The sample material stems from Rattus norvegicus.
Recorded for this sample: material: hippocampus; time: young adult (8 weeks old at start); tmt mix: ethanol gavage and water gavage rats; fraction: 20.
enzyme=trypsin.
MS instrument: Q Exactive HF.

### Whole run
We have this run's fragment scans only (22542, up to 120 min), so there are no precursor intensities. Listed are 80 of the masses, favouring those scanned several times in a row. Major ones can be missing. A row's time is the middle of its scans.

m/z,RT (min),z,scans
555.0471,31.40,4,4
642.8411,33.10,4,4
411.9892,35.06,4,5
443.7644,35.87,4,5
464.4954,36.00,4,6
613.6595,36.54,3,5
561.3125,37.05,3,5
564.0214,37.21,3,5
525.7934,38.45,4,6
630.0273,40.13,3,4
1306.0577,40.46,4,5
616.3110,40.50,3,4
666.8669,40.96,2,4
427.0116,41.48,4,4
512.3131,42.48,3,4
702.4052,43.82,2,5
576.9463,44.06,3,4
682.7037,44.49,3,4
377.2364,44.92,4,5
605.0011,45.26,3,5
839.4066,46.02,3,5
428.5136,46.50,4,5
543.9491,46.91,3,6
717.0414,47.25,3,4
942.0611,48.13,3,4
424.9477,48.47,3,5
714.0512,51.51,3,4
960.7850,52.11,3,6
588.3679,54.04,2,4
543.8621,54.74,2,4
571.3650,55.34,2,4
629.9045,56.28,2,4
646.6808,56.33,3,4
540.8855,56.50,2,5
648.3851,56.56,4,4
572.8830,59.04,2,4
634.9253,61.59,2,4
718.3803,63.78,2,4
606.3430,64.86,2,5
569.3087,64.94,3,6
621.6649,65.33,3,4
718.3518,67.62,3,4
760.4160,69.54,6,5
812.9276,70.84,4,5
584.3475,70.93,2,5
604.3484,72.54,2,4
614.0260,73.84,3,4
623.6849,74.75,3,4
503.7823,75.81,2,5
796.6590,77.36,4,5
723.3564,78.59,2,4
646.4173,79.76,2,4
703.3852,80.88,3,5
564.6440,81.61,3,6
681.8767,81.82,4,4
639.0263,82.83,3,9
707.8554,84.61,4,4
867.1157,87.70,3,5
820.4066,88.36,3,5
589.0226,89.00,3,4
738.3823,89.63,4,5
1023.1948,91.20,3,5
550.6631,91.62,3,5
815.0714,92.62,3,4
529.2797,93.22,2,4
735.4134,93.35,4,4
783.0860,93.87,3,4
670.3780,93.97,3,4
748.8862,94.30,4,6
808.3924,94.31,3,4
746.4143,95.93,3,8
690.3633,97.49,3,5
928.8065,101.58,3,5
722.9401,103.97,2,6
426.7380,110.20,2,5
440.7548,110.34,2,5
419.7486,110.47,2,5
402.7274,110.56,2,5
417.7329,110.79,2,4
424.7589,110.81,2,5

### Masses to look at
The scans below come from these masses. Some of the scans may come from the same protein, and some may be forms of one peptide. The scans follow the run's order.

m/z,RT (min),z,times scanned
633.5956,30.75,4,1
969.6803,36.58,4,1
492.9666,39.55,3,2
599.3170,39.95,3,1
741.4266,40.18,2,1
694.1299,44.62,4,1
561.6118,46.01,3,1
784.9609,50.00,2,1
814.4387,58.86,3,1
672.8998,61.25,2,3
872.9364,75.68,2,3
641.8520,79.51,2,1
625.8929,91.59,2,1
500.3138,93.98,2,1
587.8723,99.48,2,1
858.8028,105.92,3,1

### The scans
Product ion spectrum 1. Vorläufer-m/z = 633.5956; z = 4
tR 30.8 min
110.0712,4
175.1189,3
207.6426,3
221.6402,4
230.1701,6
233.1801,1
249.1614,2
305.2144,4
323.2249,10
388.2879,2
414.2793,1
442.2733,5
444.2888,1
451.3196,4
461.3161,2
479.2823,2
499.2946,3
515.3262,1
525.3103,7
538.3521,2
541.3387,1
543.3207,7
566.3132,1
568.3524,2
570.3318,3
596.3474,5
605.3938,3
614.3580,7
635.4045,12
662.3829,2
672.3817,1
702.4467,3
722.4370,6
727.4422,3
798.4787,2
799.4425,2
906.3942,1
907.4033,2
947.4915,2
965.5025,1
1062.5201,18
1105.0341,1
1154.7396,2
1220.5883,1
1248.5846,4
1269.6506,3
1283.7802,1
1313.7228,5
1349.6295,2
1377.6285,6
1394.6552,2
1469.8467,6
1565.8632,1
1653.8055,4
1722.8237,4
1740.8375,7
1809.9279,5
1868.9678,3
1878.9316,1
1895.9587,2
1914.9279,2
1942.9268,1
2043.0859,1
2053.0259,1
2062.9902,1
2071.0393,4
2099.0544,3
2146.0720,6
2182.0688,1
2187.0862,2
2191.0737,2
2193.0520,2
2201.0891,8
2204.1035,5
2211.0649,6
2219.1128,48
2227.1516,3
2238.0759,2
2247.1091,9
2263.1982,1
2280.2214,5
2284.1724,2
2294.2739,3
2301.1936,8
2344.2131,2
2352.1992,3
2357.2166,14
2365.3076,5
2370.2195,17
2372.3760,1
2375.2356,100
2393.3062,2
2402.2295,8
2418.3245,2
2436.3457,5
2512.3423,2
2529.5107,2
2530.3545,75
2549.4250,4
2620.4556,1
Fragment matches:
* 305.21 = whole tag
* 451.32 = y1+
* 461.32 = b1+
* 538.35 = y2+
* 541.34 = b2-NH3+
* 635.40 = y3+
* 672.38 = b3-NH3+
* 722.44 = y4+
* 947.49 = b5+
* 1062.52 = b6+
* 1154.74 = y5+
* 1220.59 = a8+
* 1248.58 = b8+
* 1283.78 = y6+
* 1349.63 = a9+
* 1377.63 = b9+
* 1469.85 = y8+
* 1809.93 = b10+
* 2053.03 = y13-H2O+
* 2071.04 = y13+
Proposed sequence: [TMTpro]-RPMEEDGEEK[TMTpro]SPSK[TMTpro] [90%]
Source protein: Interleukin enhancer-binding factor 3 (Ilf3, Q9JIL3)

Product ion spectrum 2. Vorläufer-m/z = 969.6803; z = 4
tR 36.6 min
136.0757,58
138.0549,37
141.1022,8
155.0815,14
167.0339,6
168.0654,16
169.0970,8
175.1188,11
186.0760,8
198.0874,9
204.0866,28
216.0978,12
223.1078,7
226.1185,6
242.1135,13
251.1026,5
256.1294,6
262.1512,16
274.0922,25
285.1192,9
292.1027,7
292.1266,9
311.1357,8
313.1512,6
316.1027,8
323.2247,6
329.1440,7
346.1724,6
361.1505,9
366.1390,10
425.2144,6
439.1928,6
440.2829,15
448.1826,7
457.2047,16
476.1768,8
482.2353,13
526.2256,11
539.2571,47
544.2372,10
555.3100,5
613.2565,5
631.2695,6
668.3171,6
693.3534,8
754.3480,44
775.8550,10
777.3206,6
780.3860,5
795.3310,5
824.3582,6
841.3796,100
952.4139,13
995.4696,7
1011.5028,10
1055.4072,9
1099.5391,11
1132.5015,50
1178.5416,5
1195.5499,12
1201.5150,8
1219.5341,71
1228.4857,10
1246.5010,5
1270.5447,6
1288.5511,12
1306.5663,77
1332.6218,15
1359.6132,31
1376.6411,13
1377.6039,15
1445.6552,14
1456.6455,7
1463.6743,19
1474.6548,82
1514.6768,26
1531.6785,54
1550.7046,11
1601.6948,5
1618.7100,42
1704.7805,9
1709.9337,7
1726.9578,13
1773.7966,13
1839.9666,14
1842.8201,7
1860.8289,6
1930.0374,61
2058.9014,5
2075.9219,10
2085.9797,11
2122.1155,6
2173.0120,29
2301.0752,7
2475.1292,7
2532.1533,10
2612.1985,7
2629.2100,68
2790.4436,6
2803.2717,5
Fragment matches:
* 136.08 = imm(Y)
* 141.10 = int(PA-CO)
* 155.08 = int(PG)
* 169.10 = int(PA)
* 175.12 = y1+
* 198.09 = int(SQ-H2O)
* 216.10 = int(SQ)
* 223.11 = int(YS-CO)
* 226.12 = int(GPA)
* 242.11 = int(SPG)
* 251.10 = int(YS)
* 256.13 = int(PAS)
* 262.15 = y2+
* 292.13 = int(YQ)
* 313.15 = int(SGPA)
* 329.14 = int(SSPG)
* 425.21 = y3+
* 457.20 = int(PGSSQ)
* 482.24 = y4+
* 539.26 = y5+
* 544.24 = int(PGSSQS)
* 693.35 = b4-NH3+
* 754.35 = y7+
* 780.39 = b5-NH3+
* 824.36 = y8-NH3+
* 841.38 = y8+
* 952.41 = y9-NH3+
* 995.47 = b7-NH3+
* 1099.54 = b8+
* 1132.50 = y10+
* 1201.52 = y11-H2O+
* 1219.53 = y11+
* 1288.55 = y12-H2O+
* 1306.57 = y12+
* 1359.61 = b10-NH3+
* 1376.64 = b10+
* 1377.60 = y13+
* 1445.66 = b11-H2O+
* 1456.65 = y14-H2O+
* 1463.67 = b11+
* 1474.65 = y14+
* 1531.68 = y15+
* 1550.70 = b12+
* 1601.69 = y16-NH3+
* 1618.71 = y16+
* 1704.78 = b14+
* 1773.80 = b15-H2O+
* 1860.83 = b16-H2O+
* 2075.92 = b18-H2O+
Proposed sequence: [TMTpro]-QGGYSSQSNYSSPGSSQSYSGPASSYQSSQGGYSR via the M+1 peak [99%]
Source protein: Interleukin enhancer-binding factor 3 (Ilf3, Q9JIL3)

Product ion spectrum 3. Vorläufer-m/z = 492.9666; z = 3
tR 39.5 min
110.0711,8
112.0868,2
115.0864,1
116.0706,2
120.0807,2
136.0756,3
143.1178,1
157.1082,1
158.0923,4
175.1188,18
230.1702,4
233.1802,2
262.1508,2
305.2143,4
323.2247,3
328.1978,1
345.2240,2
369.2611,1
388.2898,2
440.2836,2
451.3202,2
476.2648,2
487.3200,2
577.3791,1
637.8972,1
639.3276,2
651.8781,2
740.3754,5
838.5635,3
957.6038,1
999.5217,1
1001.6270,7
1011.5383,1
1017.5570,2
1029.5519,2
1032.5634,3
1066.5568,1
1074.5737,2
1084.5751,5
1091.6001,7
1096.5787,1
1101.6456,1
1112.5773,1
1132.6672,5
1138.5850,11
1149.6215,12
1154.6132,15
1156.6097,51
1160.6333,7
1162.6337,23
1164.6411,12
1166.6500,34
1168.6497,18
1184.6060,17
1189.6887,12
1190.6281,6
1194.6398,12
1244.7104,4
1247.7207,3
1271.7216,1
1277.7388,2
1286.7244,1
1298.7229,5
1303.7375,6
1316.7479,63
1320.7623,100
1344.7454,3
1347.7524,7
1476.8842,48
Fragment matches:
* 112.09 = imm(R-NH3)
* 136.08 = imm(Y)
* 157.11 = y1-H2O+
* 158.09 = y1-NH3+
* 175.12 = y1+
* 305.21 = whole tag
* 328.20 = y3-NH3+
* 345.22 = y3+
* 369.26 = b1++
* 476.26 = y4+
* 639.33 = y5+
* 740.38 = y6+
* 838.56 = b2+
* 1001.63 = b3+
* 1132.67 = b4+
* 1189.69 = b5+
* 1476.88 = prec+
Proposed sequence: [TMTpro]-K[TMTpro]TYMGLR [90%]
Source protein: CLIP-associating protein 2 (Clasp2, Q99JD4)

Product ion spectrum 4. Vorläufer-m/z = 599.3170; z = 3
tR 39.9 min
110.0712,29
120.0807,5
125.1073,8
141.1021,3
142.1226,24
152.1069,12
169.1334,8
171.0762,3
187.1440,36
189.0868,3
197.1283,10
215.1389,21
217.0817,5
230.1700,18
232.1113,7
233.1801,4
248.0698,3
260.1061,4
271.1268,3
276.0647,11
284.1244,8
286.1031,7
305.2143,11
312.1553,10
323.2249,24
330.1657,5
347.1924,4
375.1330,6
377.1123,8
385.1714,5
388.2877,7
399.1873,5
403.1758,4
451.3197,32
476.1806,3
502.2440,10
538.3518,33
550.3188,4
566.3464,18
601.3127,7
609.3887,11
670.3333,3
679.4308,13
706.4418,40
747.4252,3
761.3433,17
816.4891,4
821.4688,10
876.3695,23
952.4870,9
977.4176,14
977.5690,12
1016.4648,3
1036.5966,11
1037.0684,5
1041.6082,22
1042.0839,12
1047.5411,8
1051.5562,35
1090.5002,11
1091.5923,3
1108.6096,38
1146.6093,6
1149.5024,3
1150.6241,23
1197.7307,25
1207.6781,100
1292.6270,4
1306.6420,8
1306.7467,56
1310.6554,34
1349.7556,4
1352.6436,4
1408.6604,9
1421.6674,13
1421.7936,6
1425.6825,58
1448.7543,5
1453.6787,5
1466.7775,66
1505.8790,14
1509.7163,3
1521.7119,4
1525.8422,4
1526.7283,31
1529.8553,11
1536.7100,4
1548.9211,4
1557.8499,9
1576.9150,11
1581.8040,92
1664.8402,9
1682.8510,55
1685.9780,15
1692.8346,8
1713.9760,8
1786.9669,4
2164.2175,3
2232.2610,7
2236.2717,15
Fragment matches:
* 187.14 = a2+
* 189.09 = int(TD-CO)
* 197.13 = b2-H2O+
* 215.14 = b2+
* 217.08 = int(TD)
* 232.11 = int(C[Carbamidomethyl]V-CO)
* 248.07 = int(DC[Carbamidomethyl]-CO)
* 260.11 = int(C[Carbamidomethyl]V)
* 276.06 = int(DC[Carbamidomethyl])
* 284.12 = int(DPA)
* 305.21 = whole tag
* 312.16 = b3-H2O+
* 330.17 = b3+
* 375.13 = int(DC[Carbamidomethyl]V)
* 377.11 = int(TDC[Carbamidomethyl])
* 403.18 = int(MRD)
* 451.32 = y1+
* 476.18 = int(TDC[Carbamidomethyl]V)
* 502.24 = int(VMRD)
* 538.35 = y2+
* 609.39 = y3+
* 706.44 = y4+
* 821.47 = y5+
* 977.57 = y6+
* 1090.50 = b9+
* 1091.59 = y7-NH3+
* 1108.61 = y7+
* 1207.68 = y8+
* 1306.75 = y9+
* 1448.75 = y10-H2O+
* 1466.78 = y10+
* 1581.80 = y11+
* 1664.84 = y12-H2O+
* 1682.85 = y12+
Proposed sequence: LTDC[Carbamidomethyl]VVMRDPASK[TMTpro] [99%]
Source protein: Heterogeneous nuclear ribonucleoproteins A2/B1 (Hnrnpa2b1, A7VJC2)

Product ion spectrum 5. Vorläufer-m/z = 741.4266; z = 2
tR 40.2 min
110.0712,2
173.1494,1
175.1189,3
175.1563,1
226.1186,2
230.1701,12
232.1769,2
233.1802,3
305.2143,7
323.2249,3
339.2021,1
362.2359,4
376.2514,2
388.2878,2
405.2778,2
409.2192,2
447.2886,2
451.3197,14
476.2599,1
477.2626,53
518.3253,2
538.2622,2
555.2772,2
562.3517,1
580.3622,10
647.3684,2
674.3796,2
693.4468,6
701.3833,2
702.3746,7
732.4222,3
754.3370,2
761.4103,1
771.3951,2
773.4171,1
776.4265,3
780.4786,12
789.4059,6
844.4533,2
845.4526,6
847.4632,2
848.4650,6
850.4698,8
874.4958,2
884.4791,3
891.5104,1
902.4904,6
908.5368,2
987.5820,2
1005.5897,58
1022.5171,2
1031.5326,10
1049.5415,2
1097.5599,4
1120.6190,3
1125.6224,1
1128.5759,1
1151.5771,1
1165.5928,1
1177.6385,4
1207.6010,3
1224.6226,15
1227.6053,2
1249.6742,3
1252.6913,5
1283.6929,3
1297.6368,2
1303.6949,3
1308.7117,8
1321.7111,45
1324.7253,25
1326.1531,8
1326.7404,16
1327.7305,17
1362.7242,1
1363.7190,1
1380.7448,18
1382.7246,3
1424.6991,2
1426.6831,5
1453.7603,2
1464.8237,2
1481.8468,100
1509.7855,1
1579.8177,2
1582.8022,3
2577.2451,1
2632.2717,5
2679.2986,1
Fragment matches:
* 305.21 = whole tag
* 362.24 = b1+
* 451.32 = y1+
* 477.26 = b2+
* 555.28 = int(PQSLE)
* 562.35 = y2-H2O+
* 580.36 = y2+
* 674.38 = a4+
* 693.45 = y3+
* 702.37 = b4+
* 732.42 = prec-H2O++
* 761.41 = a5+
* 771.40 = b5-H2O+
* 780.48 = y4+
* 789.41 = b5+
* 874.50 = a6+
* 884.48 = b6-H2O+
* 891.51 = y5-NH3+
* 902.49 = b6+
* 908.54 = y5+
* 987.58 = y6-H2O+
* 1005.59 = y6+
* 1031.53 = b7+
* 1120.62 = y7+
* 1481.85 = prec+
Proposed sequence: [TMTpro]-GDPQSLEK[TMTpro] [99%]
Source protein: G protein-regulated inducer of neurite outgrowth 1 (Gprin1, A0A8I6AJM0)

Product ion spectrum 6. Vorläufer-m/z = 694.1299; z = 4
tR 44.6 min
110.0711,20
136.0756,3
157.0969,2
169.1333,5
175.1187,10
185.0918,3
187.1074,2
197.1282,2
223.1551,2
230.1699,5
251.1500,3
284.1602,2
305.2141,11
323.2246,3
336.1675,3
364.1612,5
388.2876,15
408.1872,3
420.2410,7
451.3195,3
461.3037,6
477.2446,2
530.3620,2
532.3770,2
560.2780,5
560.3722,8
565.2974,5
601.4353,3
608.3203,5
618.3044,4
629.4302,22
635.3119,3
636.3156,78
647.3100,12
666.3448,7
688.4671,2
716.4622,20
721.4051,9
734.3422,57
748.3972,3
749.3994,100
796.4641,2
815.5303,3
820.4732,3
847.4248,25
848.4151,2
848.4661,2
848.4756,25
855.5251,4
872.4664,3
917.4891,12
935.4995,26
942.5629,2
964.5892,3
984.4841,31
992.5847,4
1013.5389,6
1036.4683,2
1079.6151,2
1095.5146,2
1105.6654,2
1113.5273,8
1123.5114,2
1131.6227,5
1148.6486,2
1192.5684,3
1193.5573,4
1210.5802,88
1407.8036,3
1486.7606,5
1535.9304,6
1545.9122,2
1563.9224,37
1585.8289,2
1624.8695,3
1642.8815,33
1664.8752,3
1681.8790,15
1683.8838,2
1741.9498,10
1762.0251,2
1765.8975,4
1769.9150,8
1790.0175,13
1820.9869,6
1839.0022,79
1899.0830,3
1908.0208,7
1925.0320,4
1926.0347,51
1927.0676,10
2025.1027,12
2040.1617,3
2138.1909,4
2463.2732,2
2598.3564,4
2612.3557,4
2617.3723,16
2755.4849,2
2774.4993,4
Fragment matches:
* 110.07 = imm(H)
* 157.10 = int(SP-CO)
* 169.13 = int(PV-CO)
* 175.12 = y1+
* 185.09 = int(SP)
* 187.11 = int(VS)
* 197.13 = int(PV)
* 223.16 = int(HL-CO)
* 251.15 = int(HL)
* 284.16 = int(VSP)
* 305.21 = whole tag
* 364.16 = int(PEH)
* 420.24 = b1+
* 477.24 = int(PEHL)
* 530.36 = int(K[TMTpro]P)
* 532.38 = int(VK[TMTpro])
* 560.28 = y5+
* 608.32 = a3+
* 618.30 = b3-H2O+
* 629.43 = int(PVK[TMTpro])
* 636.32 = b3+
* 647.31 = y6+
* 716.46 = int(SPVK[TMTpro])
* 721.41 = a4+
* 734.34 = y7+
* 749.40 = b4+
* 796.46 = int(K[TMTpro]PEH)
* 820.47 = a5+
* 847.42 = y8+
* 848.47 = b5+
* 855.53 = int(PVK[TMTpro]PE)
* 917.49 = b6-H2O+
* 935.50 = b6+
* 984.48 = y9+
* 992.58 = int(PVK[TMTpro]PEH)
* 1095.51 = y10-H2O+
* 1113.53 = y10+
* 1131.62 = b8+
* 1192.57 = y11-H2O+
* 1193.56 = y11-NH3+
* 1210.58 = y11+
* 1535.93 = a9+
* 1545.91 = b9-H2O+
* 1563.92 = b9+
* 1624.87 = y12-H2O+
* 1642.88 = y12+
* 1741.95 = y13+
* 1762.03 = a11+
* 1790.02 = b11+
* 1820.99 = y14-H2O+
* 1839.00 = y14+
* 1899.08 = a12+
* 1908.02 = y15-H2O+
* 1926.03 = y15+
* 1927.07 = b12+
* 2025.10 = y16+
* 2040.16 = b13+
* 2138.19 = y17+
Proposed sequence: [TMTpro]-N[Deamidated]SELVSPVK[TMTpro]PEHLSSGQAER [99%]
Source protein: G protein-regulated inducer of neurite outgrowth 1 (Gprin1, A0A8I6AJM0)

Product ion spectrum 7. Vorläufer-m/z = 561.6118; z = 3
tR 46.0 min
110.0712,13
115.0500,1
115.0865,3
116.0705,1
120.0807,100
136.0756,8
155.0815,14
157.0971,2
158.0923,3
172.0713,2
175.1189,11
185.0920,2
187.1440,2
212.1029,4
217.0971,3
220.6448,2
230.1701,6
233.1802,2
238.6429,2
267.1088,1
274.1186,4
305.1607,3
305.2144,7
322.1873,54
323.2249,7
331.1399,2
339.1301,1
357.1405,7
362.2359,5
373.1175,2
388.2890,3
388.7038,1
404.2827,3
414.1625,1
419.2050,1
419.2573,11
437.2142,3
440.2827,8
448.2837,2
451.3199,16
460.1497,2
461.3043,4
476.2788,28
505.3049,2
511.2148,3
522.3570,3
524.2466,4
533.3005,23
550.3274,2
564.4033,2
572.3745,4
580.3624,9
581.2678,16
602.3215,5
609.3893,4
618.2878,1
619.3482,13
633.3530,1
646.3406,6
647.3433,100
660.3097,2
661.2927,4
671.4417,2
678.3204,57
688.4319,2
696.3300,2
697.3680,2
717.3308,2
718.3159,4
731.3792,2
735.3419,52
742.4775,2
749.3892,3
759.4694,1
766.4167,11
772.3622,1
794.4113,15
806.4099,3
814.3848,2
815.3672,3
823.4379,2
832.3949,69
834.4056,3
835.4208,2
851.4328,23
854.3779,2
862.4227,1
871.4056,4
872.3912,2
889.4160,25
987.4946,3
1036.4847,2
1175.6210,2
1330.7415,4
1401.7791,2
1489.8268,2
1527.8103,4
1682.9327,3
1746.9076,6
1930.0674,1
Fragment matches:
* 115.05 = int(GG)
* 120.08 = imm(F)
* 155.08 = int(GP)
* 158.09 = y1-NH3+
* 172.07 = int(GN)
* 175.12 = y1+
* 212.10 = int(GPG)
* 305.16 = y2-NH3+
* 305.21 = whole tag
* 322.19 = y2+
* 357.14 = int(PGSN[Deamidated])
* 362.24 = b1+
* 419.21 = y3-H2O+
* 419.26 = b2+
* 437.21 = y3+
* 448.28 = a3+
* 476.28 = b3+
* 505.30 = a4+
* 511.21 = int(PGPGSN[Deamidated])
* 524.25 = y4+
* 533.30 = b4+
* 581.27 = y5+
* 619.35 = a5+
* 647.34 = b5+
* 660.31 = y6-H2O+
* 678.32 = y6+
* 717.33 = y7-H2O+
* 718.32 = y7-NH3+
* 735.34 = y7+
* 766.42 = a6+
* 794.41 = b6+
* 814.38 = y8-H2O+
* 815.37 = y8-NH3+
* 823.44 = a7+
* 832.39 = y8+
* 834.41 = b7-NH3+
* 851.43 = b7+
* 871.41 = y9-H2O+
* 872.39 = y9-NH3+
* 889.42 = y9+
* 987.49 = b9-H2O+
* 1036.48 = y10+
Proposed sequence: [TMTpro]-GGGGNFGPGPGSN[Deamidated]FR [99%]
Source protein: Heterogeneous nuclear ribonucleoproteins A2/B1 (Hnrnpa2b1, A7VJC2)

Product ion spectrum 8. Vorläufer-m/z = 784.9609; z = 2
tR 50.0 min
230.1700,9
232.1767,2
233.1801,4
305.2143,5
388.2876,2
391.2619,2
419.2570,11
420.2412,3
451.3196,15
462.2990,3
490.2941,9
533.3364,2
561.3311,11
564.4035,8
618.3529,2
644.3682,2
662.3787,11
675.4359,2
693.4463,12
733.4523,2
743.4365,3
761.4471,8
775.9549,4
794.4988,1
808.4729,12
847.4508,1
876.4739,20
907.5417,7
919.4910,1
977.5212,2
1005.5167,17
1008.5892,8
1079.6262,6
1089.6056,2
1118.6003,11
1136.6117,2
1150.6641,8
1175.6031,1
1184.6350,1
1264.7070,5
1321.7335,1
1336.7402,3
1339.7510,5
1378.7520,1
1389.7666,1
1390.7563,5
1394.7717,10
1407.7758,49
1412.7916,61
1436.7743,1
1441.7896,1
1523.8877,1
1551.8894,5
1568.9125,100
Fragment matches:
* 305.21 = whole tag
* 391.26 = a1+
* 419.26 = b1+
* 451.32 = y1+
* 462.30 = a2+
* 490.29 = b2+
* 533.34 = a3+
* 561.33 = b3+
* 564.40 = y2+
* 644.37 = b4-H2O+
* 662.38 = b4+
* 675.44 = y3-H2O+
* 693.45 = y3+
* 733.45 = a5+
* 743.44 = b5-H2O+
* 761.45 = b5+
* 775.95 = prec-H2O++
* 808.47 = y4+
* 876.47 = b6+
* 907.54 = y5+
* 977.52 = a7+
* 1005.52 = b7+
* 1008.59 = y6+
* 1079.63 = y7+
* 1118.60 = b8+
* 1150.66 = y8+
* 1568.91 = prec+
Proposed sequence: [TMTpro]-NAATVDELK[TMTpro] [99%]
Source protein: SH3-containing GRB2-like protein 3-interacting protein 1 (Sgip1, P0DJJ3)

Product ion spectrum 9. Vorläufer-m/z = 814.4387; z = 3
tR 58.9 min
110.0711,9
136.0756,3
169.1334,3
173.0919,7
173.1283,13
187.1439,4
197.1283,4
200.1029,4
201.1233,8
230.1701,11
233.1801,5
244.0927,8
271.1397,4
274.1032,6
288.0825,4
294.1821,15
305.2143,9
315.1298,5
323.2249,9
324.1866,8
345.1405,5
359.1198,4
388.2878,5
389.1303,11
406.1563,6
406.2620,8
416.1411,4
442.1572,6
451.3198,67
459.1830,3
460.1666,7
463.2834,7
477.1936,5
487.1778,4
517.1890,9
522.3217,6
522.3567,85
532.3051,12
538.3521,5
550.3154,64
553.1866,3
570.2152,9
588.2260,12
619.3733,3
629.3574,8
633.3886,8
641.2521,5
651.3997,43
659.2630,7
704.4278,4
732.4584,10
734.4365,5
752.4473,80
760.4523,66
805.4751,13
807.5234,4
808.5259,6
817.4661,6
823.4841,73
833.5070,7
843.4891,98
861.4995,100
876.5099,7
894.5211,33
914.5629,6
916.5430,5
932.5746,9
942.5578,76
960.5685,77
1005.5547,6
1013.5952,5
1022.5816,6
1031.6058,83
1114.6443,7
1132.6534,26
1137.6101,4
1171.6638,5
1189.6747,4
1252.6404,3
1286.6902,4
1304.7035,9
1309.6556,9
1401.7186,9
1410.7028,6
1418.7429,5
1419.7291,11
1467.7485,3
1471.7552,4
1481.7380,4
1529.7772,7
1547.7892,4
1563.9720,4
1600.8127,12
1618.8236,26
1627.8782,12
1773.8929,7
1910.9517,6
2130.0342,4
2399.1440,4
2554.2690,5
Fragment matches:
* 173.09 = int(AT)
* 173.13 = int(TV-CO)
* 200.10 = int(QA)
* 201.12 = int(TV)
* 244.09 = int(DQ)
* 271.14 = int(QAA)
* 274.10 = int(TGN[Deamidated])
* 288.08 = int(GN[Deamidated]D)
* 305.21 = whole tag
* 315.13 = int(DQA)
* 345.14 = int(ATGN[Deamidated])
* 359.12 = int(N[Deamidated]DQ)
* 389.13 = int(TGN[Deamidated]D)
* 406.26 = b1+
* 416.14 = int(GN[Deamidated]DQ)
* 451.32 = y1+
* 463.28 = b2+
* 522.32 = a3+
* 522.36 = y2+
* 532.31 = b3-H2O+
* 550.32 = b3+
* 629.36 = b4-H2O+
* 633.39 = y3-H2O+
* 651.40 = y3+
* 732.46 = a5+
* 734.44 = y4-H2O+
* 752.45 = y4+
* 760.45 = b5+
* 805.48 = y5-H2O+
* 823.48 = y5+
* 833.51 = a6+
* 843.49 = b6-H2O+
* 861.50 = b6+
* 876.51 = y6-H2O+
* 894.52 = y6+
* 932.57 = a7+
* 942.56 = b7-H2O+
* 960.57 = b7+
* 1005.55 = y7-NH3+
* 1013.60 = b8-H2O+
* 1022.58 = y7+
* 1031.61 = b8+
* 1114.64 = b9-H2O+
* 1132.65 = b9+
* 1137.61 = y8+
* 1171.66 = b10-H2O+
* 1189.67 = b10+
* 1252.64 = y9+
* 1286.69 = b11-H2O+
* 1304.70 = b11+
* 1309.66 = y10+
* 1401.72 = b12-H2O+
* 1410.70 = y11+
* 1419.73 = b12+
* 1481.74 = y12+
* 1529.78 = b13-H2O+
* 1547.79 = b13+
* 1600.81 = b14-H2O+
* 1618.82 = b14+
* 1773.89 = b16-NH3+
Proposed sequence: [TMTpro]-TGSPLTVATGN[Deamidated]DQAATEAK[TMTpro] [99%]
Source protein: SH3-containing GRB2-like protein 3-interacting protein 1 (Sgip1, P0DJJ3)

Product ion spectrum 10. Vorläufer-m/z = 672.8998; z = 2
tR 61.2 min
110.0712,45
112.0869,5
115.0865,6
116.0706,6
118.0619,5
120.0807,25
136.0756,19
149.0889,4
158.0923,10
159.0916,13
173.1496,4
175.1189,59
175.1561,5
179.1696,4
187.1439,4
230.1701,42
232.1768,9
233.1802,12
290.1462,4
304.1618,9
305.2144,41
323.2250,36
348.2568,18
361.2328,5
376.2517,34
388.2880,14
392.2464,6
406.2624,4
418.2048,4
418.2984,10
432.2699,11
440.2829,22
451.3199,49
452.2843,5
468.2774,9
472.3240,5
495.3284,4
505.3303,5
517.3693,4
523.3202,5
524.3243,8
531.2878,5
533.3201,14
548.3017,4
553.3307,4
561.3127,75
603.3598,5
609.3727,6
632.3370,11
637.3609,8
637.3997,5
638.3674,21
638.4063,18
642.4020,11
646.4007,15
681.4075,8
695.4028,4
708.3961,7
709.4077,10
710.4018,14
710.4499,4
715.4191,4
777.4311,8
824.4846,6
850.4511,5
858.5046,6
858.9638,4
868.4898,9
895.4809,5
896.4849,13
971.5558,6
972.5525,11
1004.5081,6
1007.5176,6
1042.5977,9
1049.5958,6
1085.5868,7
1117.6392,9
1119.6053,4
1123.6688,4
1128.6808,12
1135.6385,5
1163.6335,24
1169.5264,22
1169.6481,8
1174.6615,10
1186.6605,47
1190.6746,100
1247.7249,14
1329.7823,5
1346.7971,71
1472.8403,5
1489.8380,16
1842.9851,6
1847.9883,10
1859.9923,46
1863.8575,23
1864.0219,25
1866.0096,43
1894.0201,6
Fragment matches: nothing assigned
Proposed sequence: none found

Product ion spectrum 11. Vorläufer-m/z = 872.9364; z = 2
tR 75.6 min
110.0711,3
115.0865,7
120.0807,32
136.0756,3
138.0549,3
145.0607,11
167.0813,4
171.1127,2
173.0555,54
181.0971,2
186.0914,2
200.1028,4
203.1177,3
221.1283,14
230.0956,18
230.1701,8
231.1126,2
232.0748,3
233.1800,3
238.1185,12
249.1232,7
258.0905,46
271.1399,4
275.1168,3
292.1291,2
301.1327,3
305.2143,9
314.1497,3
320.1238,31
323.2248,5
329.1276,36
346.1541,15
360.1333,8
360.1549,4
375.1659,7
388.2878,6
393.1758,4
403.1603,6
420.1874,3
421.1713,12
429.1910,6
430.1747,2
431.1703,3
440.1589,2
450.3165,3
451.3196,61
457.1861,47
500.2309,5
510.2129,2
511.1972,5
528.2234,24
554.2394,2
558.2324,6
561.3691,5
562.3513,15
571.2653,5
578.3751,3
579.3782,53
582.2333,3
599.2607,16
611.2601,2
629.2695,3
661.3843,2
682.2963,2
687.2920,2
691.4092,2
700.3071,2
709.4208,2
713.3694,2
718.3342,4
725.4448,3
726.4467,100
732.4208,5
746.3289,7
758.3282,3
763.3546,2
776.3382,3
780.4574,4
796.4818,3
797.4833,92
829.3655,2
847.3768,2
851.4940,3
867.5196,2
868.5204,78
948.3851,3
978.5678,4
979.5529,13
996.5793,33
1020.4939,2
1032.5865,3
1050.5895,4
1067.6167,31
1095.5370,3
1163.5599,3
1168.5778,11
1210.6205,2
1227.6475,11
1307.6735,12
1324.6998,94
Fragment matches: nothing assigned
Proposed sequence: unassigned

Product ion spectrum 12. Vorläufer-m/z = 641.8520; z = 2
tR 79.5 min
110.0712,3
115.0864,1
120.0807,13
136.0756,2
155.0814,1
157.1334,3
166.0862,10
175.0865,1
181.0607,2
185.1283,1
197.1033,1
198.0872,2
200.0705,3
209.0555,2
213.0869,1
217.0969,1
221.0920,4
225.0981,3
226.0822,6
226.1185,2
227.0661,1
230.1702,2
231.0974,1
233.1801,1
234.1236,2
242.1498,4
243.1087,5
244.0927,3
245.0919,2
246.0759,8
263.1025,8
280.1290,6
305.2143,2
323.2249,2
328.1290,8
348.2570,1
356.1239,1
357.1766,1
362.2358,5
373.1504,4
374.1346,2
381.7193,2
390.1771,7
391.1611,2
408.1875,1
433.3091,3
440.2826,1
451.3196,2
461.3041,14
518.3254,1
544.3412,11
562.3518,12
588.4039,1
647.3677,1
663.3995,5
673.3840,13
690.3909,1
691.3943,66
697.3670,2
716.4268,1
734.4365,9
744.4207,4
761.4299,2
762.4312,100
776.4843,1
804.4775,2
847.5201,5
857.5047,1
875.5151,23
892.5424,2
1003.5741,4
Fragment matches:
* 120.08 = imm(F)
* 157.13 = int(AI-CO)
* 166.09 = y1+
* 185.13 = int(AI)
* 213.09 = int(TE-H2O)
* 231.10 = int(TE)
* 242.15 = int(IQ)
* 243.11 = int(QN)
* 263.10 = y2-NH3+
* 280.13 = y2+
* 305.21 = whole tag
* 362.24 = b1+
* 390.18 = y3-H2O+
* 391.16 = y3-NH3+
* 408.19 = y3+
* 433.31 = a2+
* 461.30 = b2+
* 544.34 = b3-H2O+
* 562.35 = b3+
* 663.40 = a4+
* 673.38 = b4-H2O+
* 691.39 = b4+
* 734.44 = a5+
* 744.42 = b5-H2O+
* 762.43 = b5+
* 847.52 = a6+
* 857.50 = b6-H2O+
* 875.52 = b6+
* 1003.57 = b7+
Proposed sequence: [TMTpro]-GVTEAIQNF [99%]
Source protein: CLIP-associating protein 2 (Clasp2, Q99JD4)

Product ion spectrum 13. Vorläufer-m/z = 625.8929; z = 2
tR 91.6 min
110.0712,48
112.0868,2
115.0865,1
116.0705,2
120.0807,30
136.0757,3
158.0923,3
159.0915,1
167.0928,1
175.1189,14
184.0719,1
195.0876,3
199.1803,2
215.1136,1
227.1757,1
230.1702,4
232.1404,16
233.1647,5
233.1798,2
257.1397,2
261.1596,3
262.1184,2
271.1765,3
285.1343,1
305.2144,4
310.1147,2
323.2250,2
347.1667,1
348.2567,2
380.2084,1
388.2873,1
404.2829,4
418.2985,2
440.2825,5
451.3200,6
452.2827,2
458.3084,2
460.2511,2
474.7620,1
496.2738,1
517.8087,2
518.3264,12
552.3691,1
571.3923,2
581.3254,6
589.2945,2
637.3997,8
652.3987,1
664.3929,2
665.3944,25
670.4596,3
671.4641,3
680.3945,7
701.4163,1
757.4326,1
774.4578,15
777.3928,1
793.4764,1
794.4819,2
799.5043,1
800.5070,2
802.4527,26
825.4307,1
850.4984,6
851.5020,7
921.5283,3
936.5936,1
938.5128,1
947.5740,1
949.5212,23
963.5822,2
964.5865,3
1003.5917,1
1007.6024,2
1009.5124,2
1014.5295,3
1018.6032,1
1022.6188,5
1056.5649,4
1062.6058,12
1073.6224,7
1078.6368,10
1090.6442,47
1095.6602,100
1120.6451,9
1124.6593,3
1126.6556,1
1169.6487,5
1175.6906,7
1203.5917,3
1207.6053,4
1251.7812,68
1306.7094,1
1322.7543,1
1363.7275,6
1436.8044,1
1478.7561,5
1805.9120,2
Fragment matches:
* 112.09 = imm(R-NH3)
* 120.08 = imm(F)
* 158.09 = y1-NH3+
* 175.12 = y1+
* 271.18 = y2-NH3+
* 305.21 = whole tag
* 452.28 = b1+
* 458.31 = y4+
* 571.39 = y5+
* 581.33 = b2+
* 652.40 = a3+
* 670.46 = y6+
* 680.39 = b3+
* 793.48 = b4+
* 799.50 = y7+
* 850.50 = b5+
* 963.58 = b6+
Proposed sequence: [TMTpro]-FEVLGLLR [90%]
Source protein: Short transient receptor potential channel 4 (Trpc4, O35119)

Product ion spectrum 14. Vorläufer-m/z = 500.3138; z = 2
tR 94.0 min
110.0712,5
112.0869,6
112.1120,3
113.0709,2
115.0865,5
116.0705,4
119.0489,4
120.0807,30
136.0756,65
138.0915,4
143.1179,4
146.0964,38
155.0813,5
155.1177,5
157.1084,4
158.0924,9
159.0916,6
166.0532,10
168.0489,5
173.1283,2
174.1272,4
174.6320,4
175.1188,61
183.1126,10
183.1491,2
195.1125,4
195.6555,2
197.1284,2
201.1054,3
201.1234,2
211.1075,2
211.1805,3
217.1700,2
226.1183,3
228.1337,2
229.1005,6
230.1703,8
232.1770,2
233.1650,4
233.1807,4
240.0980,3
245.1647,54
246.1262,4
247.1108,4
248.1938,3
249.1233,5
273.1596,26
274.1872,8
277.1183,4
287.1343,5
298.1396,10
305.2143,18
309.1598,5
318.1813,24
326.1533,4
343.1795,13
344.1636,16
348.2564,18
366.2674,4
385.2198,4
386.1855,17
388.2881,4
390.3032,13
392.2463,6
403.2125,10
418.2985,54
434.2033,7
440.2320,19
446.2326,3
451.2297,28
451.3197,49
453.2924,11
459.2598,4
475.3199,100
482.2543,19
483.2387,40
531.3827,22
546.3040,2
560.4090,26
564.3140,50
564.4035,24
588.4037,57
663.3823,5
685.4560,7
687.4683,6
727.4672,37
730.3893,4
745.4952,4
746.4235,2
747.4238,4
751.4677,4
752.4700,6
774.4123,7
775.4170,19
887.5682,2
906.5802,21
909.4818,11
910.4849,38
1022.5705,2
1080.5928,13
Fragment matches: nothing assigned
Proposed sequence: no peptide assigned

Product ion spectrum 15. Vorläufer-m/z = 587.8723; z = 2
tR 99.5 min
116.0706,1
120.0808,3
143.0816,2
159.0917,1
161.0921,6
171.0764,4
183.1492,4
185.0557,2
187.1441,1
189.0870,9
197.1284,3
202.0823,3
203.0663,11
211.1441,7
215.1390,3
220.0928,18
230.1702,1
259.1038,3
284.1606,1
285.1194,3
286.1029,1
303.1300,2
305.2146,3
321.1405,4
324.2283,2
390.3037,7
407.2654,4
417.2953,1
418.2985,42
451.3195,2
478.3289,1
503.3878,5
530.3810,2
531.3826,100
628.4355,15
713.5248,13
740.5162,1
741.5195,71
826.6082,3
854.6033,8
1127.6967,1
Fragment matches:
* 161.09 = int(TS-CO)
* 171.08 = int(TS-H2O)
* 183.15 = int(IP-CO)
* 187.14 = int(IT-CO)
* 189.09 = int(TS)
* 197.13 = int(IT-H2O)
* 202.08 = y2-H2O+
* 203.07 = y2-NH3+
* 211.14 = int(IP)
* 215.14 = int(IT)
* 220.09 = y2+
* 303.13 = y3-H2O+
* 305.21 = whole tag
* 321.14 = y3+
* 324.23 = int(IPL)
* 390.30 = a1+
* 418.30 = b1+
* 503.39 = a2+
* 531.38 = b2+
* 628.44 = b3+
* 713.52 = a4+
* 741.52 = b4+
* 826.61 = a5+
* 854.60 = b5+
Proposed sequence: [TMTpro]-LIPLITSN [99%]
Source protein: CLIP-associating protein 2 (Clasp2, Q99JD4)

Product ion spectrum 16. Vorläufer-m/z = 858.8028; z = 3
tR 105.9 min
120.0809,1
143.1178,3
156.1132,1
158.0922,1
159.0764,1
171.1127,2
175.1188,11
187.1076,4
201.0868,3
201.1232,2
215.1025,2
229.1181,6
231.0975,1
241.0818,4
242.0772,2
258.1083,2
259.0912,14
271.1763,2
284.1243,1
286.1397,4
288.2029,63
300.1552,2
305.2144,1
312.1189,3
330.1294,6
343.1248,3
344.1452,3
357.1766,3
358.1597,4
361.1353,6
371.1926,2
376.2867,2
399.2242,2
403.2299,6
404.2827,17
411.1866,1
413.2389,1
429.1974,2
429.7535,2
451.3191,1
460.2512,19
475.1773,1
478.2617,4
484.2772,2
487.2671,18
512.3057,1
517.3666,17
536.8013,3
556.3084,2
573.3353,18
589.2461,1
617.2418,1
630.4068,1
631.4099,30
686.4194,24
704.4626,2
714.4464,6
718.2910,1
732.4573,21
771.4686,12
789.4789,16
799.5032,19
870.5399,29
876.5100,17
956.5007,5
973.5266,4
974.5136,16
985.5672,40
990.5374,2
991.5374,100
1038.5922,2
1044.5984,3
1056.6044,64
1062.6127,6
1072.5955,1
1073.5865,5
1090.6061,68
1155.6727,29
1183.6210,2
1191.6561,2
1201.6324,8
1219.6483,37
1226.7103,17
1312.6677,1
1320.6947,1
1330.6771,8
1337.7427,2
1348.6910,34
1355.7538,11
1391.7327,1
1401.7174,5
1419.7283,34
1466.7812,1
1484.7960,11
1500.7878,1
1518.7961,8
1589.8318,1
Fragment matches:
* 143.12 = int(AV-CO)
* 158.09 = y1-NH3+
* 159.08 = int(TG)
* 171.11 = int(AV)
* 175.12 = y1+
* 187.11 = int(DV-CO)
* 201.09 = int(EA)
* 201.12 = int(VE-CO)
* 215.10 = int(DV)
* 229.12 = int(VE)
* 231.10 = int(EE-CO)
* 241.08 = int(EE-H2O)
* 258.11 = int(ADA)
* 259.09 = int(EE)
* 271.18 = y2-NH3+
* 286.14 = int(VAD)
* 288.20 = y2+
* 300.16 = int(EAV)
* 305.21 = whole tag
* 312.12 = int(EEA-H2O)
* 330.13 = int(EEA)
* 344.15 = int(DVE)
* 357.18 = int(AVAD)
* 358.16 = int(VEE)
* 361.14 = int(TGSD)
* 371.19 = int(EAVA)
* 376.29 = a1+
* 399.22 = int(LLGD)
* 403.23 = y3+
* 404.28 = b1+
* 413.24 = int(DALL)
* 429.20 = int(VEEA)
* 460.25 = y4+
* 484.28 = y9-H2O++
* 517.37 = b2+
* 556.31 = y5-NH3+
* 573.34 = y5+
* 631.41 = b3+
* 686.42 = y6+
* 704.46 = a4+
* 714.45 = b4-H2O+
* 732.46 = b4+
* 771.47 = b5-H2O+
* 789.48 = b5+
* 799.50 = y7+
* 870.54 = y8+
* 876.51 = b6+
* 973.53 = b7-H2O+
* 974.51 = b7-NH3+
* 985.57 = y9+
* 991.54 = b7+
* 1038.59 = y10-H2O+
* 1056.60 = y10+
* 1062.61 = a8+
* 1072.60 = b8-H2O+
* 1073.59 = b8-NH3+
* 1090.61 = b8+
* 1155.67 = y11+
* 1191.66 = a9+
* 1201.63 = b9-H2O+
* 1219.65 = b9+
* 1226.71 = y12+
* 1320.69 = a10+
* 1330.68 = b10-H2O+
* 1337.74 = y13-H2O+
* 1348.69 = b10+
* 1355.75 = y13+
* 1391.73 = a11+
* 1401.72 = b11-H2O+
* 1419.73 = b11+
* 1466.78 = y14-H2O+
* 1484.80 = y14+
* 1500.79 = b12-H2O+
* 1518.80 = b12+
* 1589.83 = b13+
Proposed sequence: [TMTpro]-VLNTGSDVEEAVADALLLGDIR [99%]
Source protein: CLIP-associating protein 2 (Clasp2, Q99JD4)

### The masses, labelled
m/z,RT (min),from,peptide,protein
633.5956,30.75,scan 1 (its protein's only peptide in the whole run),[TMTpro]-RPMEEDGEEK[TMTpro]SPSK[TMTpro],Ilf3 (rests on one peptide)
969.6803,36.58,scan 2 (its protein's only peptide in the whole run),[TMTpro]-QGGYSSQSNYSSPGSSQSYSGPASSYQSSQGGYSR via the M+1 peak,Ilf3 (rests on one peptide)
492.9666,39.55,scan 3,[TMTpro]-K[TMTpro]TYMGLR,Clasp2
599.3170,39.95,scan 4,LTDC[Carbamidomethyl]VVMRDPASK[TMTpro],Hnrnpa2b1
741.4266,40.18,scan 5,[TMTpro]-GDPQSLEK[TMTpro],Gprin1
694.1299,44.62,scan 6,[TMTpro]-N[Deamidated]SELVSPVK[TMTpro]PEHLSSGQAER,Gprin1
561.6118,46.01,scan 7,[TMTpro]-GGGGNFGPGPGSN[Deamidated]FR,Hnrnpa2b1
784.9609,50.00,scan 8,[TMTpro]-NAATVDELK[TMTpro],Sgip1
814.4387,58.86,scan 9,[TMTpro]-TGSPLTVATGN[Deamidated]DQAATEAK[TMTpro],Sgip1
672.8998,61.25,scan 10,unassigned,-
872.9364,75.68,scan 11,unassigned,-
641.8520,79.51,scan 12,[TMTpro]-GVTEAIQNF,Clasp2
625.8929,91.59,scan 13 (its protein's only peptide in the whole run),[TMTpro]-FEVLGLLR,Trpc4 (rests on one peptide)
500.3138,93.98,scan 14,unassigned,-
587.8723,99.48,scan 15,[TMTpro]-LIPLITSN,Clasp2
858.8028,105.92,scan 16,[TMTpro]-VLNTGSDVEEAVADALLLGDIR,Clasp2

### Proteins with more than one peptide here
- Scans 1 and 2: 2 peptides of Interleukin enhancer-binding factor 3 (Ilf3, Q9JIL3). These scans cover residues 372-385 and 852-886 of its 897 residues.
- Scans 3, 12, 15 and 16: 4 peptides of CLIP-associating protein 2 (Clasp2, Q99JD4). These scans cover residues 219-226, 282-288, 576-597 and 935-943 of its 1286 residues.
- Scans 4 and 7: 2 peptides of Heterogeneous nuclear ribonucleoproteins A2/B1 (Hnrnpa2b1, A7VJC2). These scans cover residues 47-59 and 214-228 of its 353 residues.
- Scans 5 and 6: 2 peptides of G protein-regulated inducer of neurite outgrowth 1 (Gprin1, A0A8I6AJM0). These scans cover residues 350-369 and 446-453 of its 914 residues.
- Scans 8 and 9: 2 peptides of SH3-containing GRB2-like protein 3-interacting protein 1 (Sgip1, P0DJJ3). These scans cover residues 132-140 and 263-281 of its 827 residues.